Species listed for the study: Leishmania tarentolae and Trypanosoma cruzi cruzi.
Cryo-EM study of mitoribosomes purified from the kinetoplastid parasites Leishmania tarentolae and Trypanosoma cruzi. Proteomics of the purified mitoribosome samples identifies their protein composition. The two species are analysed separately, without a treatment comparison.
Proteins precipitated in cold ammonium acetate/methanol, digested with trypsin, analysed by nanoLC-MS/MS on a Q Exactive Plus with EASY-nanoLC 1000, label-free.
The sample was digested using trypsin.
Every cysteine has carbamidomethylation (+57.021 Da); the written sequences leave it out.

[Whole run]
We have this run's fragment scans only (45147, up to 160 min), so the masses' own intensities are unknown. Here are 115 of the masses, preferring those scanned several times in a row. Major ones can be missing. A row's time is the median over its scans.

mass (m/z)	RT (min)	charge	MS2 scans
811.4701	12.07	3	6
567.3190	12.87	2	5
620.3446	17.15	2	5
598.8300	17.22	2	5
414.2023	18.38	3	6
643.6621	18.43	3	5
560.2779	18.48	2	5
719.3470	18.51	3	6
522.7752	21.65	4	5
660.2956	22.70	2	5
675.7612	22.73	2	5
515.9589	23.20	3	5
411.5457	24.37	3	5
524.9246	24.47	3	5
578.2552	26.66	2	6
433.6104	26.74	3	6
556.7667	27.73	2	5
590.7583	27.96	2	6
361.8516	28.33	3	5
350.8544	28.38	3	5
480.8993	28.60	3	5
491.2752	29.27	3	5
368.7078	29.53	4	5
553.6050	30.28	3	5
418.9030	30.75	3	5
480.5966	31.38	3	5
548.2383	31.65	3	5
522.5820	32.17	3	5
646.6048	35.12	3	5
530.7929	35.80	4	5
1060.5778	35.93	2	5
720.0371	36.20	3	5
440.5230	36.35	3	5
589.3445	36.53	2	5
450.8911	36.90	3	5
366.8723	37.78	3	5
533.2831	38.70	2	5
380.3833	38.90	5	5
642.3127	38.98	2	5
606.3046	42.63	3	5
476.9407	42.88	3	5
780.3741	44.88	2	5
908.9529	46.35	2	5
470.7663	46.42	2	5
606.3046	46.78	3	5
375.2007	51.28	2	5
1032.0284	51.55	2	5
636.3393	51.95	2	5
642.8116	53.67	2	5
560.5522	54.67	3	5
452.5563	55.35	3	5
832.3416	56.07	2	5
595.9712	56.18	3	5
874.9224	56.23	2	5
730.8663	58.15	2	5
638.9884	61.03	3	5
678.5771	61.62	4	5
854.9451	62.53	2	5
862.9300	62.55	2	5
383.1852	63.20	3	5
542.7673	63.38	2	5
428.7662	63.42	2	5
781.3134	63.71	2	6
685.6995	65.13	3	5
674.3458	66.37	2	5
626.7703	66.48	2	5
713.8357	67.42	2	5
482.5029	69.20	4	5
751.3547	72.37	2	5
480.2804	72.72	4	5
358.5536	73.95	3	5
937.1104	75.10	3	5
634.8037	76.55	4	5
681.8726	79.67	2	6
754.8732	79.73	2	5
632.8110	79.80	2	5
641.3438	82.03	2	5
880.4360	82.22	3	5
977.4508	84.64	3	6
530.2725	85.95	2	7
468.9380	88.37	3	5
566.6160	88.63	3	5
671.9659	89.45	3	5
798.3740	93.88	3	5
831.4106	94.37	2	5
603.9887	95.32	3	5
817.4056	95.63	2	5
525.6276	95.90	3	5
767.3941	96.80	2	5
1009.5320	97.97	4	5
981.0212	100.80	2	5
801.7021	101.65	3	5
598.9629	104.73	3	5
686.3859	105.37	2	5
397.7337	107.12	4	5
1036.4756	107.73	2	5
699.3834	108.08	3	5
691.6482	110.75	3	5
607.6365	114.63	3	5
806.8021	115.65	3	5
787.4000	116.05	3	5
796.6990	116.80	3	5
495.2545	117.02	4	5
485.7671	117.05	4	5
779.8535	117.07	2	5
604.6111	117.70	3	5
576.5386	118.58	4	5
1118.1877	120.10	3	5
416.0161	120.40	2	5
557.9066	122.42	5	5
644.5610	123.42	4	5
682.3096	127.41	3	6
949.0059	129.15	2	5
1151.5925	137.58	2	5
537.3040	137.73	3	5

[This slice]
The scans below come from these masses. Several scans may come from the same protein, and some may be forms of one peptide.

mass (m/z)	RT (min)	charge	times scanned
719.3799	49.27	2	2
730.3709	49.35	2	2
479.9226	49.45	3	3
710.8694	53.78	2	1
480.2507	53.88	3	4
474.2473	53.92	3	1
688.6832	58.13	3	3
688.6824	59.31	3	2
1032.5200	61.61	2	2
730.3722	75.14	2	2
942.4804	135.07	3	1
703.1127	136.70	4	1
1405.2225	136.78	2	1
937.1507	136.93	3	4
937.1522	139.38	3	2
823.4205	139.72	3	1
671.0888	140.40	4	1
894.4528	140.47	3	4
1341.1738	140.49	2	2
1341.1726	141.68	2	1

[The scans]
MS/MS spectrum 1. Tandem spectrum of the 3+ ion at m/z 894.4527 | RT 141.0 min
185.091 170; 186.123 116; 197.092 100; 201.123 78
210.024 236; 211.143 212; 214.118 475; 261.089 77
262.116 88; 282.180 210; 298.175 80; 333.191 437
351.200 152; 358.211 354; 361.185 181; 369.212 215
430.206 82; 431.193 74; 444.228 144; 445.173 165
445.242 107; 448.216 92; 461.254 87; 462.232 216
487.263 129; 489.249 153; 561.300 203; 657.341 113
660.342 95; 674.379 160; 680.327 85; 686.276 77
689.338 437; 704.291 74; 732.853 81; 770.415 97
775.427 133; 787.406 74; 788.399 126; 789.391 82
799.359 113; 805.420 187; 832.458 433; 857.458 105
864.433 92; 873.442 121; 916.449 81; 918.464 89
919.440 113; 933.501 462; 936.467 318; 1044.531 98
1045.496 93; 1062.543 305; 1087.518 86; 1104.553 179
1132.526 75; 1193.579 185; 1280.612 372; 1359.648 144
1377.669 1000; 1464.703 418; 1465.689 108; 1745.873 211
Fragment matches: 333.191 -> y2 +WK, 462.232 -> y3 +E, 561.300 -> y4 +V, 674.379 -> y5 +I, 775.427 -> y6 +T, 832.458 -> y7 +G, 933.501 -> y8 +T, 1062.543 -> y9 +E, 1193.579 -> y10 +M, 1280.612 -> y11 +S, 1377.669 -> y12 +P, 689.338 -> y12^2, 1464.703 -> y13 +S, 732.853 -> y13^2, 789.391 -> y14^2 +L, 1745.873 -> y16 +PA, 873.442 -> y16^2, 214.118 -> b2 +VN, 361.185 -> b3 +F, 448.216 -> b4 +S, 805.420 -> b7 +PLF, 936.467 -> b8 +M, 1104.553 -> b10 +PA, 444.228 -> y3-18, 1044.531 -> y9-18, 1359.648 -> y12-18, 680.327 -> y12-18^2, 864.433 -> y16-18^2, 197.092 -> b2-17, 430.206 -> b4-18, 431.193 -> b4-17, 787.406 -> b7-18, 788.399 -> b7-17, 919.440 -> b8-17, 1087.518 -> b10-17, 186.123 -> a2, 185.091 -> int(SP), 201.123 -> int(LS), 211.143 -> int(PL), 261.089 -> int(ME), 262.116 -> int(NF), 282.180 -> int(PAL), 298.175 -> int(SPL), 358.211 -> int(PLF), 369.212 -> int(PALS), 445.173 -> int(PSME), 445.242 -> int(FSPL), 489.249 -> int(PLFM), 657.341 -> int(PLFMPA)
Call: VNFSPLFMPALSPSMETGTIVEWK
Conf.: 99%
Lower-ranked matches: -

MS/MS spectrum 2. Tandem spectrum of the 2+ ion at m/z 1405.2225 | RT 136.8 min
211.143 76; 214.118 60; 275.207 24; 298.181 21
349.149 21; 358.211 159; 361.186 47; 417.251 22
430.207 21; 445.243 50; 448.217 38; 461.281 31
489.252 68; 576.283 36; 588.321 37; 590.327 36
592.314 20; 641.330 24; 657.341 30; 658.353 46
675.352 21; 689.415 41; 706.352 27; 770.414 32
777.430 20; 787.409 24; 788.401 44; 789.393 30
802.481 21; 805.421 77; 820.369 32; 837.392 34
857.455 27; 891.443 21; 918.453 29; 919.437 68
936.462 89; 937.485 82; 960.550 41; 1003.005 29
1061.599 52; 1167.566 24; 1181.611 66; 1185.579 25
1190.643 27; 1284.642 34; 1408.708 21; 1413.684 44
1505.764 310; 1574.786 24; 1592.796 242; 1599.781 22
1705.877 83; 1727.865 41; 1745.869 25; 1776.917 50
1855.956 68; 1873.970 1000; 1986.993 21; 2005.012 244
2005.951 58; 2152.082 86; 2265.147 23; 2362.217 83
Compared with scan 1, the neutral mass is about 128.09 Da heavier. The peaks in common include that scan's b2, b3, b4, b7 and b8. Shifted by that mass: scan 1's y2 to 461.281 (y3 here), y3 to 590.327 (y4 here), y5 to 802.481 (y6 here), y7 to 960.550 (y8 here), y8 to 1061.599 (y9 here).
Fragment matches: 275.207 -> y2 +KK, 461.281 -> y3 +W, 590.327 -> y4 +E, 802.481 -> y6 +IV, 960.550 -> y8 +GT, 1061.599 -> y9 +T, 1190.643 -> y10 +E, 1408.708 -> y12 +SM, 1505.764 -> y13 +P, 1592.796 -> y14 +S, 1705.877 -> y15 +L, 1776.917 -> y16 +A, 1873.970 -> y17 +P, 937.485 -> y17^2, 2005.012 -> y18 +M, 1003.005 -> y18^2, 2152.082 -> y19 +F, 2265.147 -> y20 +L, 2362.217 -> y21 +P, 1181.611 -> y21^2, 214.118 -> b2 +VN, 361.186 -> b3 +F, 448.217 -> b4 +S, 658.353 -> b6 +PL, 805.421 -> b7 +F, 936.462 -> b8 +M, 1574.786 -> y14-18, 1855.956 -> y17-18, 1986.993 -> y18-18, 430.207 -> b4-18, 641.330 -> b6-17, 787.409 -> b7-18, 788.401 -> b7-17, 918.453 -> b8-18, 919.437 -> b8-17, 777.430 -> a7, 211.143 -> int(PL), 349.149 -> int(NFS), 358.211 -> int(PLF), 445.243 -> int(FSPL), 489.252 -> int(PLFM), 657.341 -> int(PLFMPA)
Call: VNFSPLFMPALSPSMETGTIVEWKK
Conf.: 99%
Lower-ranked matches: -

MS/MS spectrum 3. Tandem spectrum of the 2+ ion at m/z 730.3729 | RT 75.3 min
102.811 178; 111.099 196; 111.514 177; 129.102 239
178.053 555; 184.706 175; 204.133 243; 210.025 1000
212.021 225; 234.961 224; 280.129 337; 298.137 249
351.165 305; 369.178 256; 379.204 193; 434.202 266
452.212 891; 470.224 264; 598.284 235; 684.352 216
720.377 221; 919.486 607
Fragment matches: 204.133 -> y2 +GK, 720.377 -> y8, 919.486 -> y11 +GAA, 298.137 -> b3 +VN(-17.03)T, 369.178 -> b4 +A, 470.224 -> b5 +T, 598.284 -> b7 +AG, 129.102 -> y1-18, 280.129 -> b3-18, 351.165 -> b4-18, 452.212 -> b5-18
Call: VN(-17.03)TATAGAASSGSVVGK
Conf.: 40%
Lower-ranked matches: -

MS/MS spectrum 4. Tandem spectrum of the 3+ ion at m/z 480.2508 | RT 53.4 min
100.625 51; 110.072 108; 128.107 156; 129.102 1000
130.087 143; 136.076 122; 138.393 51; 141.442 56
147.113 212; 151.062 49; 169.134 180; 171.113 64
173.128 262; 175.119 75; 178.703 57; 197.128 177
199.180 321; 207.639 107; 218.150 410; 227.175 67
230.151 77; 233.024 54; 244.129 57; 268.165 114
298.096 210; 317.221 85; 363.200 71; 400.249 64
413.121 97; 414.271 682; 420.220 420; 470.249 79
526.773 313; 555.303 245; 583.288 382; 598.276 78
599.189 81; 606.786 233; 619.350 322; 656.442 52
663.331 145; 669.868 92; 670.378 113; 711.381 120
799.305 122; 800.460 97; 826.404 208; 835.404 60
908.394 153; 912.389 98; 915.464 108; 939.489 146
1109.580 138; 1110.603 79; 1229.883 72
Fragment matches: 147.113 -> y1 +K, 218.150 -> y2 +A, 317.221 -> y3 +V, 414.271 -> y4 +P, 207.639 -> y4^2, 800.460 -> y8, 526.773 -> y10^2 +HN(+0.98), 606.786 -> y11^2 +C, 663.331 -> y12^2 +L, 227.175 -> b2 +IL, 129.102 -> y1-18, 130.087 -> y1-17, 598.276 -> y11-17^2, 908.394 -> b8-18, 199.180 -> a2, 268.165 -> int(PVA), 413.121 -> int(CHN(+0.98)), 110.072 -> immonium H
Call: ILCHN(+0.98)GETVPVAK
Conf.: 98%
Lower-ranked matches: -

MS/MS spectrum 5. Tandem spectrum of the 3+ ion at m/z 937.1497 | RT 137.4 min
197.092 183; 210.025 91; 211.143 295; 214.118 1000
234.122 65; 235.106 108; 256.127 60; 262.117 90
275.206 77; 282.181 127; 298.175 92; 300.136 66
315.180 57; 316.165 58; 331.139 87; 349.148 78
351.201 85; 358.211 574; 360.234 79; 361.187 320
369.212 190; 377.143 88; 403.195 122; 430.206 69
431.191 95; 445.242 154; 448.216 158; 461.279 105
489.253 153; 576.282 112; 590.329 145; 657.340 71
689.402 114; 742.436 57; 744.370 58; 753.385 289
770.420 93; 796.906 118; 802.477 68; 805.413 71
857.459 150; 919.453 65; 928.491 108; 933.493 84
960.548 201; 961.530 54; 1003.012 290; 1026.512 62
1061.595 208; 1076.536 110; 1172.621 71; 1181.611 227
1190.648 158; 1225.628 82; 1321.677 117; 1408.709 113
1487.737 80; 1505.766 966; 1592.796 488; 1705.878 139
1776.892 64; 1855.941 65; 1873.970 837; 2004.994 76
Same neutral mass as scan 2, at another charge. Recurring here: scan 2's y13, y14, y15, y16, y17, y18, y18^2 and y21^2.
Fragment matches: 275.206 -> y2 +KK, 461.279 -> y3 +W, 590.329 -> y4 +E, 689.402 -> y5 +V, 802.477 -> y6 +I, 960.548 -> y8 +GT, 1061.595 -> y9 +T, 1190.648 -> y10 +E, 1321.677 -> y11 +M, 1408.709 -> y12 +S, 1505.766 -> y13 +P, 753.385 -> y13^2, 1592.796 -> y14 +S, 796.906 -> y14^2, 1705.878 -> y15 +L, 1776.892 -> y16 +A, 1873.970 -> y17 +P, 2004.994 -> y18 +M, 1003.012 -> y18^2, 1076.536 -> y19^2 +F, 1181.611 -> y21^2 +PL, 214.118 -> b2 +VN, 361.187 -> b3 +F, 448.216 -> b4 +S, 805.413 -> b7 +PLF, 1172.621 -> y10-18, 1487.737 -> y13-18, 744.370 -> y13-18^2, 1855.941 -> y17-18, 928.491 -> y17-18^2, 197.092 -> b2-17, 430.206 -> b4-18, 431.191 -> b4-17, 211.143 -> int(PL), 234.122 -> int(NF-28), 235.106 -> int(FS), 262.117 -> int(NF), 282.181 -> int(PAL), 298.175 -> int(SPL), 300.136 -> int(MPA), 315.180 -> int(WK), 331.139 -> int(NFS-18), 349.148 -> int(NFS), 358.211 -> int(PLF), 369.212 -> int(PALS), 445.242 -> int(FSPL), 489.253 -> int(PLFM), 657.340 -> int(PLFMPA)
Call: VNFSPLFMPALSPSMETGTIVEWKK
Conf.: 99%
Lower-ranked matches: -

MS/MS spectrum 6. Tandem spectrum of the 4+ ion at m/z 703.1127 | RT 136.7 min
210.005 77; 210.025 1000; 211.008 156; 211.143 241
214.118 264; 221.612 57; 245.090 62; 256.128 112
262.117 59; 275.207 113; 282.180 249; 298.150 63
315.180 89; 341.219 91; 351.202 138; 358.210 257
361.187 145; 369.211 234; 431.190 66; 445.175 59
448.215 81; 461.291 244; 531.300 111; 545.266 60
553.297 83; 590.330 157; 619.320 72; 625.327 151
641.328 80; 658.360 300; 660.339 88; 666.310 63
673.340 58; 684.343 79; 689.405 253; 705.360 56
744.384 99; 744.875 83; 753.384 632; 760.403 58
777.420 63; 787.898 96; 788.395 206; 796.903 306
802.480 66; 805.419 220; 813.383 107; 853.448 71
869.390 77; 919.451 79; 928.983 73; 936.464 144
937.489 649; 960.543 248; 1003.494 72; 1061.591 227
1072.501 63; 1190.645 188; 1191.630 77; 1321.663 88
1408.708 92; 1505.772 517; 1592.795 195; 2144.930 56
Same neutral mass as scan 5, at another charge. Shared peaks include that scan's y9, y10, y11, y12, y13, y13^2, y14 and y14^2.
Fragment matches: 275.207 -> y2 +KK, 461.291 -> y3 +W, 590.330 -> y4 +E, 689.405 -> y5 +V, 802.480 -> y6 +I, 960.543 -> y8 +GT, 1061.591 -> y9 +T, 531.300 -> y9^2, 1190.645 -> y10 +E, 1321.663 -> y11 +M, 1408.708 -> y12 +S, 1505.772 -> y13 +P, 753.384 -> y13^2, 1592.795 -> y14 +S, 796.903 -> y14^2, 853.448 -> y15^2 +L, 937.489 -> y17^2 +PA, 625.327 -> y17^3, 214.118 -> b2 +VN, 361.187 -> b3 +F, 448.215 -> b4 +S, 545.266 -> b5 +P, 658.360 -> b6 +L, 805.419 -> b7 +F, 936.464 -> b8 +M, 744.384 -> y13-18^2, 744.875 -> y13-17^2, 787.898 -> y14-18^2, 928.983 -> y17-17^2, 431.190 -> b4-17, 641.328 -> b6-17, 788.395 -> b7-17, 919.451 -> b8-17, 211.143 -> int(PL), 262.117 -> int(NF), 282.180 -> int(PAL), 315.180 -> int(WK), 358.210 -> int(PLF), 369.211 -> int(PALS), 445.175 -> int(PSME), 553.297 -> int(PALSPS)
Call: VNFSPLFMPALSPSMETGTIVEWKK
Conf.: 99%
Lower-ranked matches: -

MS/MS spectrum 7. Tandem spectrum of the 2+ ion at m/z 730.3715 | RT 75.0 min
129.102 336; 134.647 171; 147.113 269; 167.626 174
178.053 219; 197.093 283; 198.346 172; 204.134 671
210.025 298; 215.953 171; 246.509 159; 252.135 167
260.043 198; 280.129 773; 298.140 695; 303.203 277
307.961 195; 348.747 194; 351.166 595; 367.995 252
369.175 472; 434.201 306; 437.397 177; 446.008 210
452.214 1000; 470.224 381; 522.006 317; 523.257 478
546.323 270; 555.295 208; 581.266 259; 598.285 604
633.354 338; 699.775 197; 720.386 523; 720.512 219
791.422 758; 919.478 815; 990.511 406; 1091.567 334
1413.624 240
Fragment matches: 147.113 -> y1 +K, 204.134 -> y2 +G, 303.203 -> y3 +V, 546.323 -> y6 +GSV, 633.354 -> y7 +S, 720.386 -> y8 +S, 791.422 -> y9 +A, 919.478 -> y11 +GA, 990.511 -> y12 +A, 1091.567 -> y13 +T, 197.093 -> b2 +VN(-17.03), 298.140 -> b3 +T, 369.175 -> b4 +A, 470.224 -> b5 +T, 598.285 -> b7 +AG, 129.102 -> y1-18, 280.129 -> b3-18, 351.166 -> b4-18, 452.214 -> b5-18, 523.257 -> b6-18
Call: VN(-17.03)TATAGAASSGSVVGK
Conf.: 75%
Lower-ranked matches: -

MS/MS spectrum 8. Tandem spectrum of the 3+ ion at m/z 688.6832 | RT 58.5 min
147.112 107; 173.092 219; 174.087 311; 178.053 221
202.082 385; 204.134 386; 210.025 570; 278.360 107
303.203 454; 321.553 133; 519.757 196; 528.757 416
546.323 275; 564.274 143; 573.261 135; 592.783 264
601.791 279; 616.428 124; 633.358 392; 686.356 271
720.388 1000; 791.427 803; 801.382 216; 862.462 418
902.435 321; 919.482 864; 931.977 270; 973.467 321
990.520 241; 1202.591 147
Fragment matches: 147.112 -> y1 +K, 204.134 -> y2 +G, 303.203 -> y3 +V, 546.323 -> y6 +GSV, 633.358 -> y7 +S, 720.388 -> y8 +S, 791.427 -> y9 +A, 862.462 -> y10 +A, 919.482 -> y11 +G, 990.520 -> y12 +A, 931.977 -> y21^2, 202.082 -> b2 +NS, 686.356 -> b7, 801.382 -> b8 +N(+0.98), 902.435 -> b9 +T, 973.467 -> b10 +A, 1202.591 -> b13 +TAG, 601.791 -> b13^2, 528.757 -> b11-18^2, 564.274 -> b12-18^2, 592.783 -> b13-18^2, 174.087 -> a2, 173.092 -> int(AT)
Call: NSGATRVN(+0.98)TATAGAASSGSVVGK
Conf.: 98%
Lower-ranked matches: -

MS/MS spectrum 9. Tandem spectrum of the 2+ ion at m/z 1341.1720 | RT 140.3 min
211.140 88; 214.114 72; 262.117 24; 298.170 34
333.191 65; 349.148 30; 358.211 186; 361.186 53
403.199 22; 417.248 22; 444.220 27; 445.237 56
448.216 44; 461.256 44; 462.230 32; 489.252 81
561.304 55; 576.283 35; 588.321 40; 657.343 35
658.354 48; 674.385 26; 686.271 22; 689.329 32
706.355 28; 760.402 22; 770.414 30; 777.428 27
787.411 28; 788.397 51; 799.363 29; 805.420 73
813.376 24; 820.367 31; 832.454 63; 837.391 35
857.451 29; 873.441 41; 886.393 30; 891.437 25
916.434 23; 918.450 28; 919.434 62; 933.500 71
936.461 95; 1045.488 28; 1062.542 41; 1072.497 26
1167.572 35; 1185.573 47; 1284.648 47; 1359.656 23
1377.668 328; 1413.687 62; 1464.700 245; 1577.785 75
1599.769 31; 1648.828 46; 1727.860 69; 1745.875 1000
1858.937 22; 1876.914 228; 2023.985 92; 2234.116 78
Same neutral mass as scan 1, at another charge. The peaks in common include that scan's y5, y7, y8, y9, y12, y13, y16 and y16^2.
Fragment matches: 333.191 -> y2 +WK, 462.230 -> y3 +E, 561.304 -> y4 +V, 674.385 -> y5 +I, 832.454 -> y7 +GT, 933.500 -> y8 +T, 1062.542 -> y9 +E, 1377.668 -> y12 +PSM, 1464.700 -> y13 +S, 1577.785 -> y14 +L, 1648.828 -> y15 +A, 1745.875 -> y16 +P, 873.441 -> y16^2, 1876.914 -> y17 +M, 2023.985 -> y18 +F, 2234.116 -> y20 +PL, 361.186 -> b3 +VNF, 448.216 -> b4 +S, 658.354 -> b6 +PL, 805.420 -> b7 +F, 936.461 -> b8 +M, 444.220 -> y3-18, 1359.656 -> y12-18, 1727.860 -> y16-18, 787.411 -> b7-18, 788.397 -> b7-17, 918.450 -> b8-18, 919.434 -> b8-17, 777.428 -> a7, 262.117 -> int(NF), 349.148 -> int(NFS), 358.211 -> int(PLF), 489.252 -> int(PLFM), 657.343 -> int(PLFMPA)
Call: VNFSPLFMPALSPSMETGTIVEWK
Conf.: 99%
Lower-ranked matches: -

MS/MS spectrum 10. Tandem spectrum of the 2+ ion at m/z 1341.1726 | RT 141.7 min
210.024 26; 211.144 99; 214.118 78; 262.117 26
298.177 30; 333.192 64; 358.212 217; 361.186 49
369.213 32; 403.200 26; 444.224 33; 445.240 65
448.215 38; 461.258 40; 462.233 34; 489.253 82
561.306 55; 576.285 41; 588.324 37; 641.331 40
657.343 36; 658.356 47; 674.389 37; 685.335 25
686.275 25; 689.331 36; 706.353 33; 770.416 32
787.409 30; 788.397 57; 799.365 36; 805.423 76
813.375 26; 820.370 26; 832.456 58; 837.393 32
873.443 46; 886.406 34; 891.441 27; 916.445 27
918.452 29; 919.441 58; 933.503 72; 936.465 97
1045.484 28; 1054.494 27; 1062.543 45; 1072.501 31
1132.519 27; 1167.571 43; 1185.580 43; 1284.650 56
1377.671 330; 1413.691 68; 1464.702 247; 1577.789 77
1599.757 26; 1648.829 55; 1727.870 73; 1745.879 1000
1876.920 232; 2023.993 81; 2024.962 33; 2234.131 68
The same precursor as scan 9. The peaks in common include scan 9's y13, y14, y15, y16, y16^2, y17, y18 and y20.
Fragment matches: 333.192 -> y2 +WK, 462.233 -> y3 +E, 561.306 -> y4 +V, 674.389 -> y5 +I, 832.456 -> y7 +GT, 933.503 -> y8 +T, 1062.543 -> y9 +E, 1377.671 -> y12 +PSM, 1464.702 -> y13 +S, 1577.789 -> y14 +L, 1648.829 -> y15 +A, 1745.879 -> y16 +P, 873.443 -> y16^2, 1876.920 -> y17 +M, 2023.993 -> y18 +F, 2234.131 -> y20 +PL, 214.118 -> b2 +VN, 361.186 -> b3 +F, 448.215 -> b4 +S, 658.356 -> b6 +PL, 805.423 -> b7 +F, 936.465 -> b8 +M, 444.224 -> y3-18, 1727.870 -> y16-18, 641.331 -> b6-17, 787.409 -> b7-18, 788.397 -> b7-17, 918.452 -> b8-18, 919.441 -> b8-17, 211.144 -> int(PL), 262.117 -> int(NF), 298.177 -> int(SPL), 358.212 -> int(PLF), 369.213 -> int(PALS), 489.253 -> int(PLFM), 657.343 -> int(PLFMPA)
Call: VNFSPLFMPALSPSMETGTIVEWK
Conf.: 99%
Lower-ranked matches: -

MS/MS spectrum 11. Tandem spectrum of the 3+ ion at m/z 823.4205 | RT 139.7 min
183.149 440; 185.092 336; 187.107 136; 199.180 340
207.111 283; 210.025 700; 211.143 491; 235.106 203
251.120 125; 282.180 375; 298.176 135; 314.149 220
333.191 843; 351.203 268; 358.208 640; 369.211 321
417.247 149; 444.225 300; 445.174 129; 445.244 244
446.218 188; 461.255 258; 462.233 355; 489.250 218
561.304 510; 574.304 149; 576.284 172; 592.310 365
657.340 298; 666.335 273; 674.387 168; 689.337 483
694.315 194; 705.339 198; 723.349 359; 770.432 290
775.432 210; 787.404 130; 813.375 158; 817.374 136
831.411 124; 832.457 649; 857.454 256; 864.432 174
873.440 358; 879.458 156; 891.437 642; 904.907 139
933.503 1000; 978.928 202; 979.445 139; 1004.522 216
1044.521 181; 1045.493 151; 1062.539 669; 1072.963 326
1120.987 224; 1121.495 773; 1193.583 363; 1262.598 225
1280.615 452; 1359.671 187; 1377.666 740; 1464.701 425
Relative to scan 9, this peptide measures about 213.09 Da lighter. Recurring here: scan 9's y4, y5, y7, y8, y9, y12, y13 and y16^2.
Fragment matches: 333.191 -> y2 +WK, 462.233 -> y3 +E, 561.304 -> y4 +V, 674.387 -> y5 +I, 775.432 -> y6 +T, 832.457 -> y7 +G, 933.503 -> y8 +T, 1062.539 -> y9 +E, 1193.583 -> y10 +M, 1280.615 -> y11 +S, 1377.666 -> y12 +P, 689.337 -> y12^2, 1464.701 -> y13 +S, 873.440 -> y16^2 +PAL, 235.106 -> b2 +FS, 445.244 -> b4 +PL, 592.310 -> b5 +F, 723.349 -> b6 +M, 891.437 -> b8 +PA, 1004.522 -> b9 +L, 444.225 -> y3-18, 1262.598 -> y11-18, 1359.671 -> y12-18, 864.432 -> y16-18^2, 314.149 -> b3-18, 574.304 -> b5-18, 705.339 -> b6-18, 207.111 -> a2, 417.247 -> a4, 183.149 -> int(PL-28), 185.092 -> int(SP), 211.143 -> int(PL), 282.180 -> int(PAL), 298.176 -> int(SPL), 358.208 -> int(PLF), 369.211 -> int(PALS), 445.174 -> int(PSME), 489.250 -> int(PLFM), 657.340 -> int(PLFMPA)
Call: FSPLFMPALSPSMETGTIVEWK
Conf.: 90%
Lower-ranked matches: -

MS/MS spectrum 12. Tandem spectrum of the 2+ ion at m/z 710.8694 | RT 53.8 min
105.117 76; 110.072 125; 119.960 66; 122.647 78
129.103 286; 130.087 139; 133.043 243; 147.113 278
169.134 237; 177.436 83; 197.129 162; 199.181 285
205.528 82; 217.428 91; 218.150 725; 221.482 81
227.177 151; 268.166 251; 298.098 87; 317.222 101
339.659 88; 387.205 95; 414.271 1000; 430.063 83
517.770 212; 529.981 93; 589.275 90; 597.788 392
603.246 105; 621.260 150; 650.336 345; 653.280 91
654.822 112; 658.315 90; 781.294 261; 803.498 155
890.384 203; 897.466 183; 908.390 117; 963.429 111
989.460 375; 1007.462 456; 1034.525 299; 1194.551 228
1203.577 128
Against scan 4, the neutral mass is about 18.01 Da lighter. Shared peaks include that scan's b2, y1, y2, y3 and y4. Moved by the same mass, divided by the ion's charge: that scan's y10^2 to 517.770, y11^2 to 597.788.
Fragment matches: 147.113 -> y1 +K, 218.150 -> y2 +A, 317.222 -> y3 +V, 414.271 -> y4 +P, 897.466 -> y9, 1034.525 -> y10 +H, 517.770 -> y10^2, 1194.551 -> y11 +C, 597.788 -> y11^2, 227.177 -> b2 +IL, 387.205 -> b3 +C, 339.659 -> b6^2 +HN(-17.03)G, 908.390 -> b8 +ET, 1007.462 -> b9 +V, 1203.577 -> b11 +PV, 129.103 -> y1-18, 130.087 -> y1-17, 589.275 -> y11-17^2, 890.384 -> b8-18, 989.460 -> b9-18, 199.181 -> a2, 169.134 -> int(VP-28), 197.129 -> int(VP), 268.166 -> int(PVA), 298.098 -> int(CH), 110.072 -> immonium H, 133.043 -> immonium C(cam)
Call: ILCHN(-17.03)GETVPVAK
Conf.: 70%
Lower-ranked matches: -

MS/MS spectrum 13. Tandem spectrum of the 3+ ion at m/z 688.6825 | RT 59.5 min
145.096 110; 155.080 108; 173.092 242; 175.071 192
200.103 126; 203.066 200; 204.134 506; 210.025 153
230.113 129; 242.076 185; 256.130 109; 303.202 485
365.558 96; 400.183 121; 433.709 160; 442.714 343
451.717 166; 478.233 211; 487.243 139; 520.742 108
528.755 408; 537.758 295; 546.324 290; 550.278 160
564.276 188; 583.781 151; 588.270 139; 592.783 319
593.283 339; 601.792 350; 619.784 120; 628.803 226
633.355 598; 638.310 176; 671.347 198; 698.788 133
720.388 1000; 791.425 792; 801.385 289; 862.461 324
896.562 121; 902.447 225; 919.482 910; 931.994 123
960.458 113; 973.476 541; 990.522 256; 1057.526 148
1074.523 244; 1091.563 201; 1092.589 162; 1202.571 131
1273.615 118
The same precursor as scan 8. A modification may sit on another residue here, which would move the fragments between the two sites. Shared peaks include scan 8's y3, y6, y7, y8, y9, y10, y11 and y12.
Fragment matches: 204.134 -> y2 +GK, 303.202 -> y3 +V, 546.324 -> y6 +GSV, 633.355 -> y7 +S, 720.388 -> y8 +S, 791.425 -> y9 +A, 862.461 -> y10 +A, 919.482 -> y11 +G, 990.522 -> y12 +A, 1091.563 -> y13 +T, 203.066 -> b2 +N(+0.98)S, 588.270 -> b6, 801.385 -> b8 +VN, 451.717 -> b9^2 +T, 973.476 -> b10 +A, 487.243 -> b10^2, 1074.523 -> b11 +T, 537.758 -> b11^2, 1202.571 -> b13 +AG, 601.792 -> b13^2, 1273.615 -> b14 +A, 242.076 -> b3-18, 442.714 -> b9-18^2, 478.233 -> b10-18^2, 528.755 -> b11-18^2, 564.276 -> b12-18^2, 592.783 -> b13-18^2, 593.283 -> b13-17^2, 628.803 -> b14-17^2, 175.071 -> a2, 145.096 -> int(AT-28), 155.080 -> int(AT-18), 173.092 -> int(AT), 200.103 -> int(AGA), 230.113 -> int(GAT)
Call: N(+0.98)SGATRVNTATAGAASSGSVVGK
Conf.: 90%
Lower-ranked matches: -

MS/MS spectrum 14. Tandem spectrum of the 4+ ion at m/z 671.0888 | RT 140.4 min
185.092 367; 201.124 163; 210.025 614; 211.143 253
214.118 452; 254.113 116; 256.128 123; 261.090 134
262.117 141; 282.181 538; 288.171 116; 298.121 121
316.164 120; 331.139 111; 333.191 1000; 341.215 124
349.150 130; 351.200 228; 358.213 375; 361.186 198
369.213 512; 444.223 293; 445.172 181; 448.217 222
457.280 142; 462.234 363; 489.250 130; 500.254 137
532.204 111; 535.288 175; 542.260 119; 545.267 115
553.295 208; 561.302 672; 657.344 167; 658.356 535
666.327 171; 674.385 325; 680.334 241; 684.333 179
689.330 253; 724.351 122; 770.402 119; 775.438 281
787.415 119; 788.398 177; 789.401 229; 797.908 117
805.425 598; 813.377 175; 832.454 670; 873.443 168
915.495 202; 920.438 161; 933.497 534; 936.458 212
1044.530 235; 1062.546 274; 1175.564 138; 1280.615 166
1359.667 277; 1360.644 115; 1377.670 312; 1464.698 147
The same neutral mass as scan 9, in a different charge state and at about the same time. The peaks in common include that scan's y4, y5, y7, y8, y9, y12, y13 and y16^2.
Fragment matches: 333.191 -> y2 +WK, 462.234 -> y3 +E, 561.302 -> y4 +V, 674.385 -> y5 +I, 775.438 -> y6 +T, 832.454 -> y7 +G, 933.497 -> y8 +T, 1062.546 -> y9 +E, 1280.615 -> y11 +SM, 1377.670 -> y12 +P, 689.330 -> y12^2, 1464.698 -> y13 +S, 789.401 -> y14^2 +L, 873.443 -> y16^2 +PA, 214.118 -> b2 +VN, 361.186 -> b3 +F, 448.217 -> b4 +S, 545.267 -> b5 +P, 658.356 -> b6 +L, 805.425 -> b7 +F, 936.458 -> b8 +M, 316.164 -> y2-17, 444.223 -> y3-18, 915.495 -> y8-18, 1044.530 -> y9-18, 1175.564 -> y10-18, 1359.667 -> y12-18, 1360.644 -> y12-17, 680.334 -> y12-18^2, 787.415 -> b7-18, 788.398 -> b7-17, 185.092 -> int(SP), 201.124 -> int(LS), 211.143 -> int(PL), 261.090 -> int(ME), 262.117 -> int(NF), 282.181 -> int(PAL), 331.139 -> int(NFS-18), 349.150 -> int(NFS), 358.213 -> int(PLF), 369.213 -> int(PALS), 445.172 -> int(PSME), 489.250 -> int(PLFM), 553.295 -> int(PALSPS), 657.344 -> int(PLFMPA)
Call: VNFSPLFMPALSPSMETGTIVEWK
Conf.: 99%
Lower-ranked matches: -

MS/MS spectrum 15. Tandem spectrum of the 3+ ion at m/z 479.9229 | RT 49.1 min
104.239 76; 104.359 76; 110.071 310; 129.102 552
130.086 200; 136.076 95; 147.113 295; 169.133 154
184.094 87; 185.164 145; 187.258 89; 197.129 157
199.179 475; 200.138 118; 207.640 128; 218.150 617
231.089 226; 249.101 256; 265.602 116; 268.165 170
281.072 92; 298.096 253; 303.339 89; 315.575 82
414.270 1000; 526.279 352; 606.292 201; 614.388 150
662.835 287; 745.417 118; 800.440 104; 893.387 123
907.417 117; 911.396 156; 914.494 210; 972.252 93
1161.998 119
Relative to scan 4, this peptide measures about 0.98 Da lighter. Shared peaks include scan 4's y1, y2, y4 and y4^2. Shifted by that mass, divided by the ion's charge: that scan's y10^2 to 526.279, y11^2 to 606.292, y12^2 to 662.835.
Fragment matches: 147.113 -> y1 +K, 218.150 -> y2 +A, 414.270 -> y4 +PV, 207.640 -> y4^2, 614.388 -> y6 +TV, 800.440 -> y8 +GE, 914.494 -> y9 +N, 526.279 -> y10^2 +H, 606.292 -> y11^2 +C, 662.835 -> y12^2 +L, 129.102 -> y1-18, 130.086 -> y1-17, 200.138 -> y2-18, 907.417 -> b8-18, 199.179 -> a2, 169.133 -> int(VP-28), 197.129 -> int(VP), 268.165 -> int(PVA), 298.096 -> int(CH), 110.071 -> immonium H
Call: ILCHNGETVPVAK
Conf.: 99%
Lower-ranked matches: -

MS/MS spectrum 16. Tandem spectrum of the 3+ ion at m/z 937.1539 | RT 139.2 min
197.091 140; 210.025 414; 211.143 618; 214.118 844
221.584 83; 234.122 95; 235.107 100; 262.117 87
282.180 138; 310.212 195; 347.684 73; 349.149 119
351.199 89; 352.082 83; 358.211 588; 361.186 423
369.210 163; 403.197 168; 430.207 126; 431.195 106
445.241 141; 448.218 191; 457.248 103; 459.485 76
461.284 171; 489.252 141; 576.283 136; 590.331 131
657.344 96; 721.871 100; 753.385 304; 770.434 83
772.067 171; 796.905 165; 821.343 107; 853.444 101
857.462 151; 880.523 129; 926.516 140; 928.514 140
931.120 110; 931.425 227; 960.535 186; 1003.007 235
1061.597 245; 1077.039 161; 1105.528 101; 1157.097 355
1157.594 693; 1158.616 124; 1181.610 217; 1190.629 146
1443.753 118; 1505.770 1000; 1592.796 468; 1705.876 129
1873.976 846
The same neutral mass as scan 2, at another charge, but 2 min later. Shared peaks include scan 2's y9, y10, y13, y14, y15, y17, y18^2 and y21^2.
Fragment matches: 461.284 -> y3 +WKK, 590.331 -> y4 +E, 1061.597 -> y9, 1190.629 -> y10 +E, 1505.770 -> y13 +PSM, 753.385 -> y13^2, 1592.796 -> y14 +S, 796.905 -> y14^2, 1705.876 -> y15 +L, 853.444 -> y15^2, 1873.976 -> y17 +PA, 1003.007 -> y18^2 +M, 1181.610 -> y21^2 +PLF, 214.118 -> b2 +VN, 361.186 -> b3 +F, 448.218 -> b4 +S, 197.091 -> b2-17, 430.207 -> b4-18, 431.195 -> b4-17, 211.143 -> int(PL), 234.122 -> int(NF-28), 235.107 -> int(FS), 262.117 -> int(NF), 282.180 -> int(PAL), 349.149 -> int(NFS), 358.211 -> int(PLF), 369.210 -> int(PALS), 445.241 -> int(FSPL), 489.252 -> int(PLFM), 657.344 -> int(PLFMPA)
Call: VNFSPLFMPALSPSMETGTIVEWKK
Conf.: 90%
Lower-ranked matches: -

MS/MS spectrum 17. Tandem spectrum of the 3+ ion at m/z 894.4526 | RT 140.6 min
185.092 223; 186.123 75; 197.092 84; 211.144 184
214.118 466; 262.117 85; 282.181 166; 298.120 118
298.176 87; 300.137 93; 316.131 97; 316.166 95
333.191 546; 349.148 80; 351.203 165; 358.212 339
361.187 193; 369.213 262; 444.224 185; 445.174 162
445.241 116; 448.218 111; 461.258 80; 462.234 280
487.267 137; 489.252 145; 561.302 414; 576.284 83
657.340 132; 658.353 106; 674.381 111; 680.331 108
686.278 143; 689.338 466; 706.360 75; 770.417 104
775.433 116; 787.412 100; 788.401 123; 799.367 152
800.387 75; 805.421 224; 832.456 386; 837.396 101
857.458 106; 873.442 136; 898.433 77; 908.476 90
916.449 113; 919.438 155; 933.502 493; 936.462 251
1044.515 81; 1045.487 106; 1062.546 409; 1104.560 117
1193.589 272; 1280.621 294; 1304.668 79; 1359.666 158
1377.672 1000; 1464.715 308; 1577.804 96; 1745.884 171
The same precursor as scan 1 and at about the same time. The peaks in common include scan 1's y9, y10, y11, y12, y12^2, y13, y16 and y16^2.
Fragment matches: 333.191 -> y2 +WK, 462.234 -> y3 +E, 561.302 -> y4 +V, 674.381 -> y5 +I, 775.433 -> y6 +T, 832.456 -> y7 +G, 933.502 -> y8 +T, 1062.546 -> y9 +E, 1193.589 -> y10 +M, 1280.621 -> y11 +S, 1377.672 -> y12 +P, 689.338 -> y12^2, 1464.715 -> y13 +S, 1745.884 -> y16 +PAL, 873.442 -> y16^2, 214.118 -> b2 +VN, 361.187 -> b3 +F, 448.218 -> b4 +S, 658.353 -> b6 +PL, 805.421 -> b7 +F, 936.462 -> b8 +M, 1104.560 -> b10 +PA, 1304.668 -> b12 +LS, 316.166 -> y2-17, 444.224 -> y3-18, 1359.666 -> y12-18, 680.331 -> y12-18^2, 197.092 -> b2-17, 787.412 -> b7-18, 788.401 -> b7-17, 919.438 -> b8-17, 186.123 -> a2, 185.092 -> int(SP), 211.144 -> int(PL), 262.117 -> int(NF), 282.181 -> int(PAL), 298.120 -> int(EW-18), 298.176 -> int(SPL), 300.137 -> int(MPA), 316.131 -> int(EW), 349.148 -> int(NFS), 358.212 -> int(PLF), 369.213 -> int(PALS), 445.174 -> int(PSME), 445.241 -> int(FSPL), 489.252 -> int(PLFM), 657.340 -> int(PLFMPA)
Call: VNFSPLFMPALSPSMETGTIVEWK
Conf.: 99%
Lower-ranked matches: -

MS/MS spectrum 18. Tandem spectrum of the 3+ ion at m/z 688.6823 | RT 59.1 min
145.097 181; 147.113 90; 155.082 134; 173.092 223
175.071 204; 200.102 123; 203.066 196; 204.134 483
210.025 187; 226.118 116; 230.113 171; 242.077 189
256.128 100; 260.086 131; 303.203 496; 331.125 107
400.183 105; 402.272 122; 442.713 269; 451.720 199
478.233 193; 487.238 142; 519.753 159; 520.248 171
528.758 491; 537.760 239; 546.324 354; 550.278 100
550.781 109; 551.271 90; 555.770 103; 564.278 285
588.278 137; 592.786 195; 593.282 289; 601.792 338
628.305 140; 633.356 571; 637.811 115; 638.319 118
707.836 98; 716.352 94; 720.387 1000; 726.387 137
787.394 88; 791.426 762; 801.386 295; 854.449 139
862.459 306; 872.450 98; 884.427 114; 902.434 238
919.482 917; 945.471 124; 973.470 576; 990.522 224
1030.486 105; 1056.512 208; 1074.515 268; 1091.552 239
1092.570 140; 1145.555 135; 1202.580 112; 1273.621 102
Same precursor as scan 13 and at about the same time. The peaks in common include scan 13's y3, y6, y7, y8, y9, y10, y11 and y12.
Fragment matches: 147.113 -> y1 +K, 204.134 -> y2 +G, 303.203 -> y3 +V, 402.272 -> y4 +V, 546.324 -> y6 +GS, 633.356 -> y7 +S, 720.387 -> y8 +S, 791.426 -> y9 +A, 862.459 -> y10 +A, 919.482 -> y11 +G, 990.522 -> y12 +A, 203.066 -> b2 +N(+0.98)S, 260.086 -> b3 +G, 331.125 -> b4 +A, 588.278 -> b6 +TR, 801.386 -> b8 +VN, 902.434 -> b9 +T, 451.720 -> b9^2, 973.470 -> b10 +A, 487.238 -> b10^2, 1074.515 -> b11 +T, 537.760 -> b11^2, 1145.555 -> b12 +A, 1202.580 -> b13 +G, 601.792 -> b13^2, 1273.621 -> b14 +A, 716.352 -> b16^2 +AS, 242.077 -> b3-18, 884.427 -> b9-18, 442.713 -> b9-18^2, 478.233 -> b10-18^2, 1056.512 -> b11-18, 528.758 -> b11-18^2, 564.278 -> b12-18^2, 592.786 -> b13-18^2, 593.282 -> b13-17^2, 628.305 -> b14-18^2, 707.836 -> b16-17^2, 175.071 -> a2, 945.471 -> a10, 145.097 -> int(AT-28), 155.082 -> int(AT-18), 173.092 -> int(AT), 200.102 -> int(AGA), 230.113 -> int(GAT)
Call: N(+0.98)SGATRVNTATAGAASSGSVVGK
Conf.: 98%
Lower-ranked matches: -

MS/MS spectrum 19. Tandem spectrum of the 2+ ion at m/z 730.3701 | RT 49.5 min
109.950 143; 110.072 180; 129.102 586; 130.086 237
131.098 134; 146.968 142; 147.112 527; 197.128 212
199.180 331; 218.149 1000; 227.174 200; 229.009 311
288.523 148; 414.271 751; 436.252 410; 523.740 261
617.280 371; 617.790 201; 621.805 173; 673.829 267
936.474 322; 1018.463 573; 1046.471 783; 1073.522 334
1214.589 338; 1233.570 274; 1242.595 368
Compared with scan 15, the neutral mass is about 21.98 Da heavier. Shared peaks include scan 15's y1, y2 and y4. Shifted by that mass, divided by the ion's charge: scan 15's y9 to 936.474, y11^2 to 617.280, y12^2 to 673.829.
Fragment matches: 147.112 -> y1 +K, 218.149 -> y2 +A, 414.271 -> y4 +PV, 936.474 -> y9, 1073.522 -> y10 +H, 1233.570 -> y11 +C, 617.280 -> y11^2, 673.829 -> y12^2 +L, 227.174 -> b2 +IL, 1046.471 -> b9, 523.740 -> b9^2, 1242.595 -> b11 +PV, 621.805 -> b11^2, 129.102 -> y1-18, 130.086 -> y1-17, 199.180 -> a2, 197.128 -> int(VP), 110.072 -> immonium H
Call: ILCHNGETVPVAK and a sodium ion in place of a proton (+21.982 Da), position not fixed by the fragments
Conf.: 90%
Lower-ranked matches: -

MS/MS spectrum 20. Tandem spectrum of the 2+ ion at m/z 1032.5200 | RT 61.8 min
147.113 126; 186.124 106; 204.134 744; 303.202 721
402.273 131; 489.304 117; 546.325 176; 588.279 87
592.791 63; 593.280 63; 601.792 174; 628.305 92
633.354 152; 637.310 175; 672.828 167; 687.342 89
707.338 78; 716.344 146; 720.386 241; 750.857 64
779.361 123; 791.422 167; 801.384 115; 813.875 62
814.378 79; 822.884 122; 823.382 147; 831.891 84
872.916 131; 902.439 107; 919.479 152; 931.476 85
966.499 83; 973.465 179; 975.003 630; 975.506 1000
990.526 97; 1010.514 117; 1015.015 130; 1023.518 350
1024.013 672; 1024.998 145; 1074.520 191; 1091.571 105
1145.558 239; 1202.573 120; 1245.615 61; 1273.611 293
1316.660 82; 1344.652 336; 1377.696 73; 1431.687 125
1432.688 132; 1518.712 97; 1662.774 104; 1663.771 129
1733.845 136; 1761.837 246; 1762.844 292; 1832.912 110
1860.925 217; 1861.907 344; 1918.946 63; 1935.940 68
Same neutral mass as scan 13, in a different charge state, but 2 min later. The peaks in common include that scan's y3, y6, y7, y8, y9, y11, y12 and y13.
Fragment matches: 147.113 -> y1 +K, 204.134 -> y2 +G, 303.202 -> y3 +V, 402.273 -> y4 +V, 489.304 -> y5 +S, 546.325 -> y6 +G, 633.354 -> y7 +S, 720.386 -> y8 +S, 791.422 -> y9 +A, 919.479 -> y11 +GA, 990.526 -> y12 +A, 1091.571 -> y13 +T, 1377.696 -> y16 +NTA, 931.476 -> y21^2, 975.003 -> y22^2 +S, 588.279 -> b6, 687.342 -> b7 +V, 801.384 -> b8 +N, 902.439 -> b9 +T, 973.465 -> b10 +A, 1074.520 -> b11 +T, 1145.558 -> b12 +A, 1202.573 -> b13 +G, 601.792 -> b13^2, 1273.611 -> b14 +A, 637.310 -> b14^2, 1344.652 -> b15 +A, 672.828 -> b15^2, 1431.687 -> b16 +S, 716.344 -> b16^2, 1518.712 -> b17 +S, 1662.774 -> b19 +GS, 831.891 -> b19^2, 1761.837 -> b20 +V, 1860.925 -> b21 +V, 186.124 -> y2-18, 966.499 -> y22-17^2, 592.791 -> b13-18^2, 593.280 -> b13-17^2, 628.305 -> b14-18^2, 707.338 -> b16-18^2, 750.857 -> b17-18^2, 779.361 -> b18-18^2, 822.884 -> b19-18^2, 823.382 -> b19-17^2, 872.916 -> b20-17^2, 1245.615 -> a14, 1316.660 -> a15, 1733.845 -> a20, 1832.912 -> a21, 1023.518 -> prec-18^2, 1024.013 -> prec-17^2, 975.506 -> y22^2+i, 1432.688 -> b16+i, 1663.771 -> b19+i, 1762.844 -> b20+i
Call: N(+0.98)SGATRVNTATAGAASSGSVVGK
Conf.: 98%
Lower-ranked matches: -

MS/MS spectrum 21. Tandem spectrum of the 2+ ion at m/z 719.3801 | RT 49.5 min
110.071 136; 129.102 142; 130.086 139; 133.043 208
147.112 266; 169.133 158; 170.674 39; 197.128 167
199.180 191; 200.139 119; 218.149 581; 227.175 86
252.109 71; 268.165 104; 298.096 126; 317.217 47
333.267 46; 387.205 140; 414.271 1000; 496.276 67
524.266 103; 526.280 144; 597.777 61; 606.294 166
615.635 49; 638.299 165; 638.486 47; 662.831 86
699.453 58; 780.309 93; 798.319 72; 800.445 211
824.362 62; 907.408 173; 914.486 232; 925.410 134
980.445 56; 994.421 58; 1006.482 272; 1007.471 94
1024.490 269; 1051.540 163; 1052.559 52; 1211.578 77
Same neutral mass as scan 15, in a different charge state and at about the same time. The peaks in common include that scan's y1, y2, y4, y8, y9, y10^2, y11^2 and y12^2.
Fragment matches: 147.112 -> y1 +K, 218.149 -> y2 +A, 317.217 -> y3 +V, 414.271 -> y4 +P, 800.445 -> y8, 914.486 -> y9 +N, 1051.540 -> y10 +H, 526.280 -> y10^2, 1211.578 -> y11 +C, 606.294 -> y11^2, 662.831 -> y12^2 +L, 227.175 -> b2 +IL, 387.205 -> b3 +C, 524.266 -> b4 +H, 638.299 -> b5 +N, 824.362 -> b7 +GE, 925.410 -> b8 +T, 1024.490 -> b9 +V, 129.102 -> y1-18, 130.086 -> y1-17, 200.139 -> y2-18, 597.777 -> y11-17^2, 907.408 -> b8-18, 1006.482 -> b9-18, 1007.471 -> b9-17, 199.180 -> a2, 169.133 -> int(VP-28), 197.128 -> int(VP), 252.109 -> int(HN), 268.165 -> int(PVA), 298.096 -> int(CH), 110.071 -> immonium H, 133.043 -> immonium C(cam)
Call: ILCHNGETVPVAK
Conf.: 99%
Lower-ranked matches: -

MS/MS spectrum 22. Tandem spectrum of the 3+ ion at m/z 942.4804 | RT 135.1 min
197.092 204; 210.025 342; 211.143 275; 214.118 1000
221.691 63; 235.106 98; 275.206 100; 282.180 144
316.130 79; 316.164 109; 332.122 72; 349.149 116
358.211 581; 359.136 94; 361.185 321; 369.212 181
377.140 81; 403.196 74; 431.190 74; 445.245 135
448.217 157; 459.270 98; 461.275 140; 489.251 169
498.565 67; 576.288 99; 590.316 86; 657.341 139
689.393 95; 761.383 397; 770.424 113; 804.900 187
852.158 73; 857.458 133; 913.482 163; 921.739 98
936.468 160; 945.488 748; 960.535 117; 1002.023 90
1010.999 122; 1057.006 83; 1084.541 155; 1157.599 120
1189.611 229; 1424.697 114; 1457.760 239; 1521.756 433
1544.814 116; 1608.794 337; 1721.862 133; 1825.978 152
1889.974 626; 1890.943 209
Compared with scan 16, this peptide measures about 15.98 Da heavier. The peaks in common include that scan's b2, b3 and b4. Shifted by that mass, divided by the ion's charge: scan 16's y13 to 1521.756, y13^2 to 761.383, y14 to 1608.794, y14^2 to 804.900, y15 to 1721.862.
Fragment matches: 275.206 -> y2 +KK, 689.393 -> y5 +VEW, 960.535 -> y8 +GTI, 1424.697 -> y12, 1521.756 -> y13 +P, 761.383 -> y13^2, 1608.794 -> y14 +S, 804.900 -> y14^2, 1721.862 -> y15 +L, 1889.974 -> y17 +PA, 945.488 -> y17^2, 1010.999 -> y18^2 +M, 1084.541 -> y19^2 +F, 1189.611 -> y21^2 +PL, 214.118 -> b2 +VN, 361.185 -> b3 +F, 448.217 -> b4 +S, 936.468 -> b8, 1457.760 -> y13-64, 913.482 -> y17-64^2, 197.092 -> b2-17, 431.190 -> b4-17, 211.143 -> int(PL), 235.106 -> int(FS), 282.180 -> int(PAL), 316.130 -> int(EW), 349.149 -> int(NFS), 358.211 -> int(PLF), 369.212 -> int(PALS), 445.245 -> int(FSPL), 489.251 -> int(PLFM), 657.341 -> int(PLFMPA)
Call: VNFSPLFMPALSPSM(+15.99)ETGTIVEWKK
Conf.: 99%
Lower-ranked matches: -

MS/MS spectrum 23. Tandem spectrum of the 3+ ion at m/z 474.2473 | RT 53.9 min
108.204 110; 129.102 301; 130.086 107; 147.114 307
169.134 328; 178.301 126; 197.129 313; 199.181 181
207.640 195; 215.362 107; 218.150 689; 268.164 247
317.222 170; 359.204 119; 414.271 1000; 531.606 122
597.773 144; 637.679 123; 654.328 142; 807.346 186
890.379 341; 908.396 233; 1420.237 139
Against scan 21, this peptide measures about 17.03 Da lighter. The peaks in common include scan 21's y1, y2, y3 and y4. Moved by the same mass, divided by the ion's charge: scan 21's b7 to 807.346, b8 to 908.396, y12^2 to 654.328.
Fragment matches: 147.114 -> y1 +K, 218.150 -> y2 +A, 317.222 -> y3 +V, 414.271 -> y4 +P, 207.640 -> y4^2, 654.328 -> y12^2, 807.346 -> b7, 908.396 -> b8 +T, 129.102 -> y1-18, 130.086 -> y1-17, 890.379 -> b8-18, 199.181 -> a2, 169.134 -> int(VP-28), 197.129 -> int(VP), 268.164 -> int(PVA)
Call: ILCHN(-17.03)GETVPVAK
Conf.: 70%
Lower-ranked matches: -

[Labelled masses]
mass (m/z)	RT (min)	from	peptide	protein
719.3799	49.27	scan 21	ILCHNGETVPVAK	Dihydrolipoamide acetyltransferase (A0A7J6XTZ5)
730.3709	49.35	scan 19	ILCHNGETVPVAK plus a sodium ion in place of a proton (+21.982 Da), site not determined	Dihydrolipoamide acetyltransferase (A0A7J6XTZ5)
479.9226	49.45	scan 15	ILCHNGETVPVAK	Dihydrolipoamide acetyltransferase (A0A7J6XTZ5)
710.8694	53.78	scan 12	ILCHN(-17.03)GETVPVAK (uncertain)	Dihydrolipoamide acetyltransferase (A0A7J6XTZ5), if the peptide is right
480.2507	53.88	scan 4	ILCHN(+0.98)GETVPVAK	Dihydrolipoamide acetyltransferase (A0A7J6XTZ5)
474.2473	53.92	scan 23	ILCHN(-17.03)GETVPVAK (uncertain)	Dihydrolipoamide acetyltransferase (A0A7J6XTZ5), if the peptide is right
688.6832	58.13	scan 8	NSGATRVN(+0.98)TATAGAASSGSVVGK	a variant or close relative of Dihydrolipoamide acetyltransferase (A0A7J6XTZ5)
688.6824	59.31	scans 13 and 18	N(+0.98)SGATRVNTATAGAASSGSVVGK	a variant or close relative of Dihydrolipoamide acetyltransferase (A0A7J6XTZ5)
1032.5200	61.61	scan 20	N(+0.98)SGATRVNTATAGAASSGSVVGK	a variant or close relative of Dihydrolipoamide acetyltransferase (A0A7J6XTZ5)
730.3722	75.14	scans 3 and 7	VN(-17.03)TATAGAASSGSVVGK (uncertain)	a variant or close relative of Dihydrolipoamide acetyltransferase (A0A7J6XTZ5), if the peptide is right
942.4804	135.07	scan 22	VNFSPLFMPALSPSM(+15.99)ETGTIVEWKK	Dihydrolipoamide acetyltransferase (A0A7J6XTZ5)
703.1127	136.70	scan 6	VNFSPLFMPALSPSMETGTIVEWKK	Dihydrolipoamide acetyltransferase (A0A7J6XTZ5)
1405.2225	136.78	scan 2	VNFSPLFMPALSPSMETGTIVEWKK	Dihydrolipoamide acetyltransferase (A0A7J6XTZ5)
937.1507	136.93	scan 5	VNFSPLFMPALSPSMETGTIVEWKK	Dihydrolipoamide acetyltransferase (A0A7J6XTZ5)
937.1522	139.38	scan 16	VNFSPLFMPALSPSMETGTIVEWKK	Dihydrolipoamide acetyltransferase (A0A7J6XTZ5)
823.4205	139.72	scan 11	FSPLFMPALSPSMETGTIVEWK	Dihydrolipoamide acetyltransferase (A0A7J6XTZ5)
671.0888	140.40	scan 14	VNFSPLFMPALSPSMETGTIVEWK	Dihydrolipoamide acetyltransferase (A0A7J6XTZ5)
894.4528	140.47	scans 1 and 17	VNFSPLFMPALSPSMETGTIVEWK	Dihydrolipoamide acetyltransferase (A0A7J6XTZ5)
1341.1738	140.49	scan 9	VNFSPLFMPALSPSMETGTIVEWK	Dihydrolipoamide acetyltransferase (A0A7J6XTZ5)
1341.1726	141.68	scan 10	VNFSPLFMPALSPSMETGTIVEWK	Dihydrolipoamide acetyltransferase (A0A7J6XTZ5)

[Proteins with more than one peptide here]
- Scans 1, 2, 4, 5, 6, 8, 9, 10, 11, 13, 14, 15, 16, 17, 18, 19, 20, 21 and 22: 5 peptides of Dihydrolipoamide acetyltransferase (ECC02_009508, A0A7J6XTZ5, Trypanosoma cruzi) or of its close relatives. Scans 3, 7, 12 and 23 may belong here too.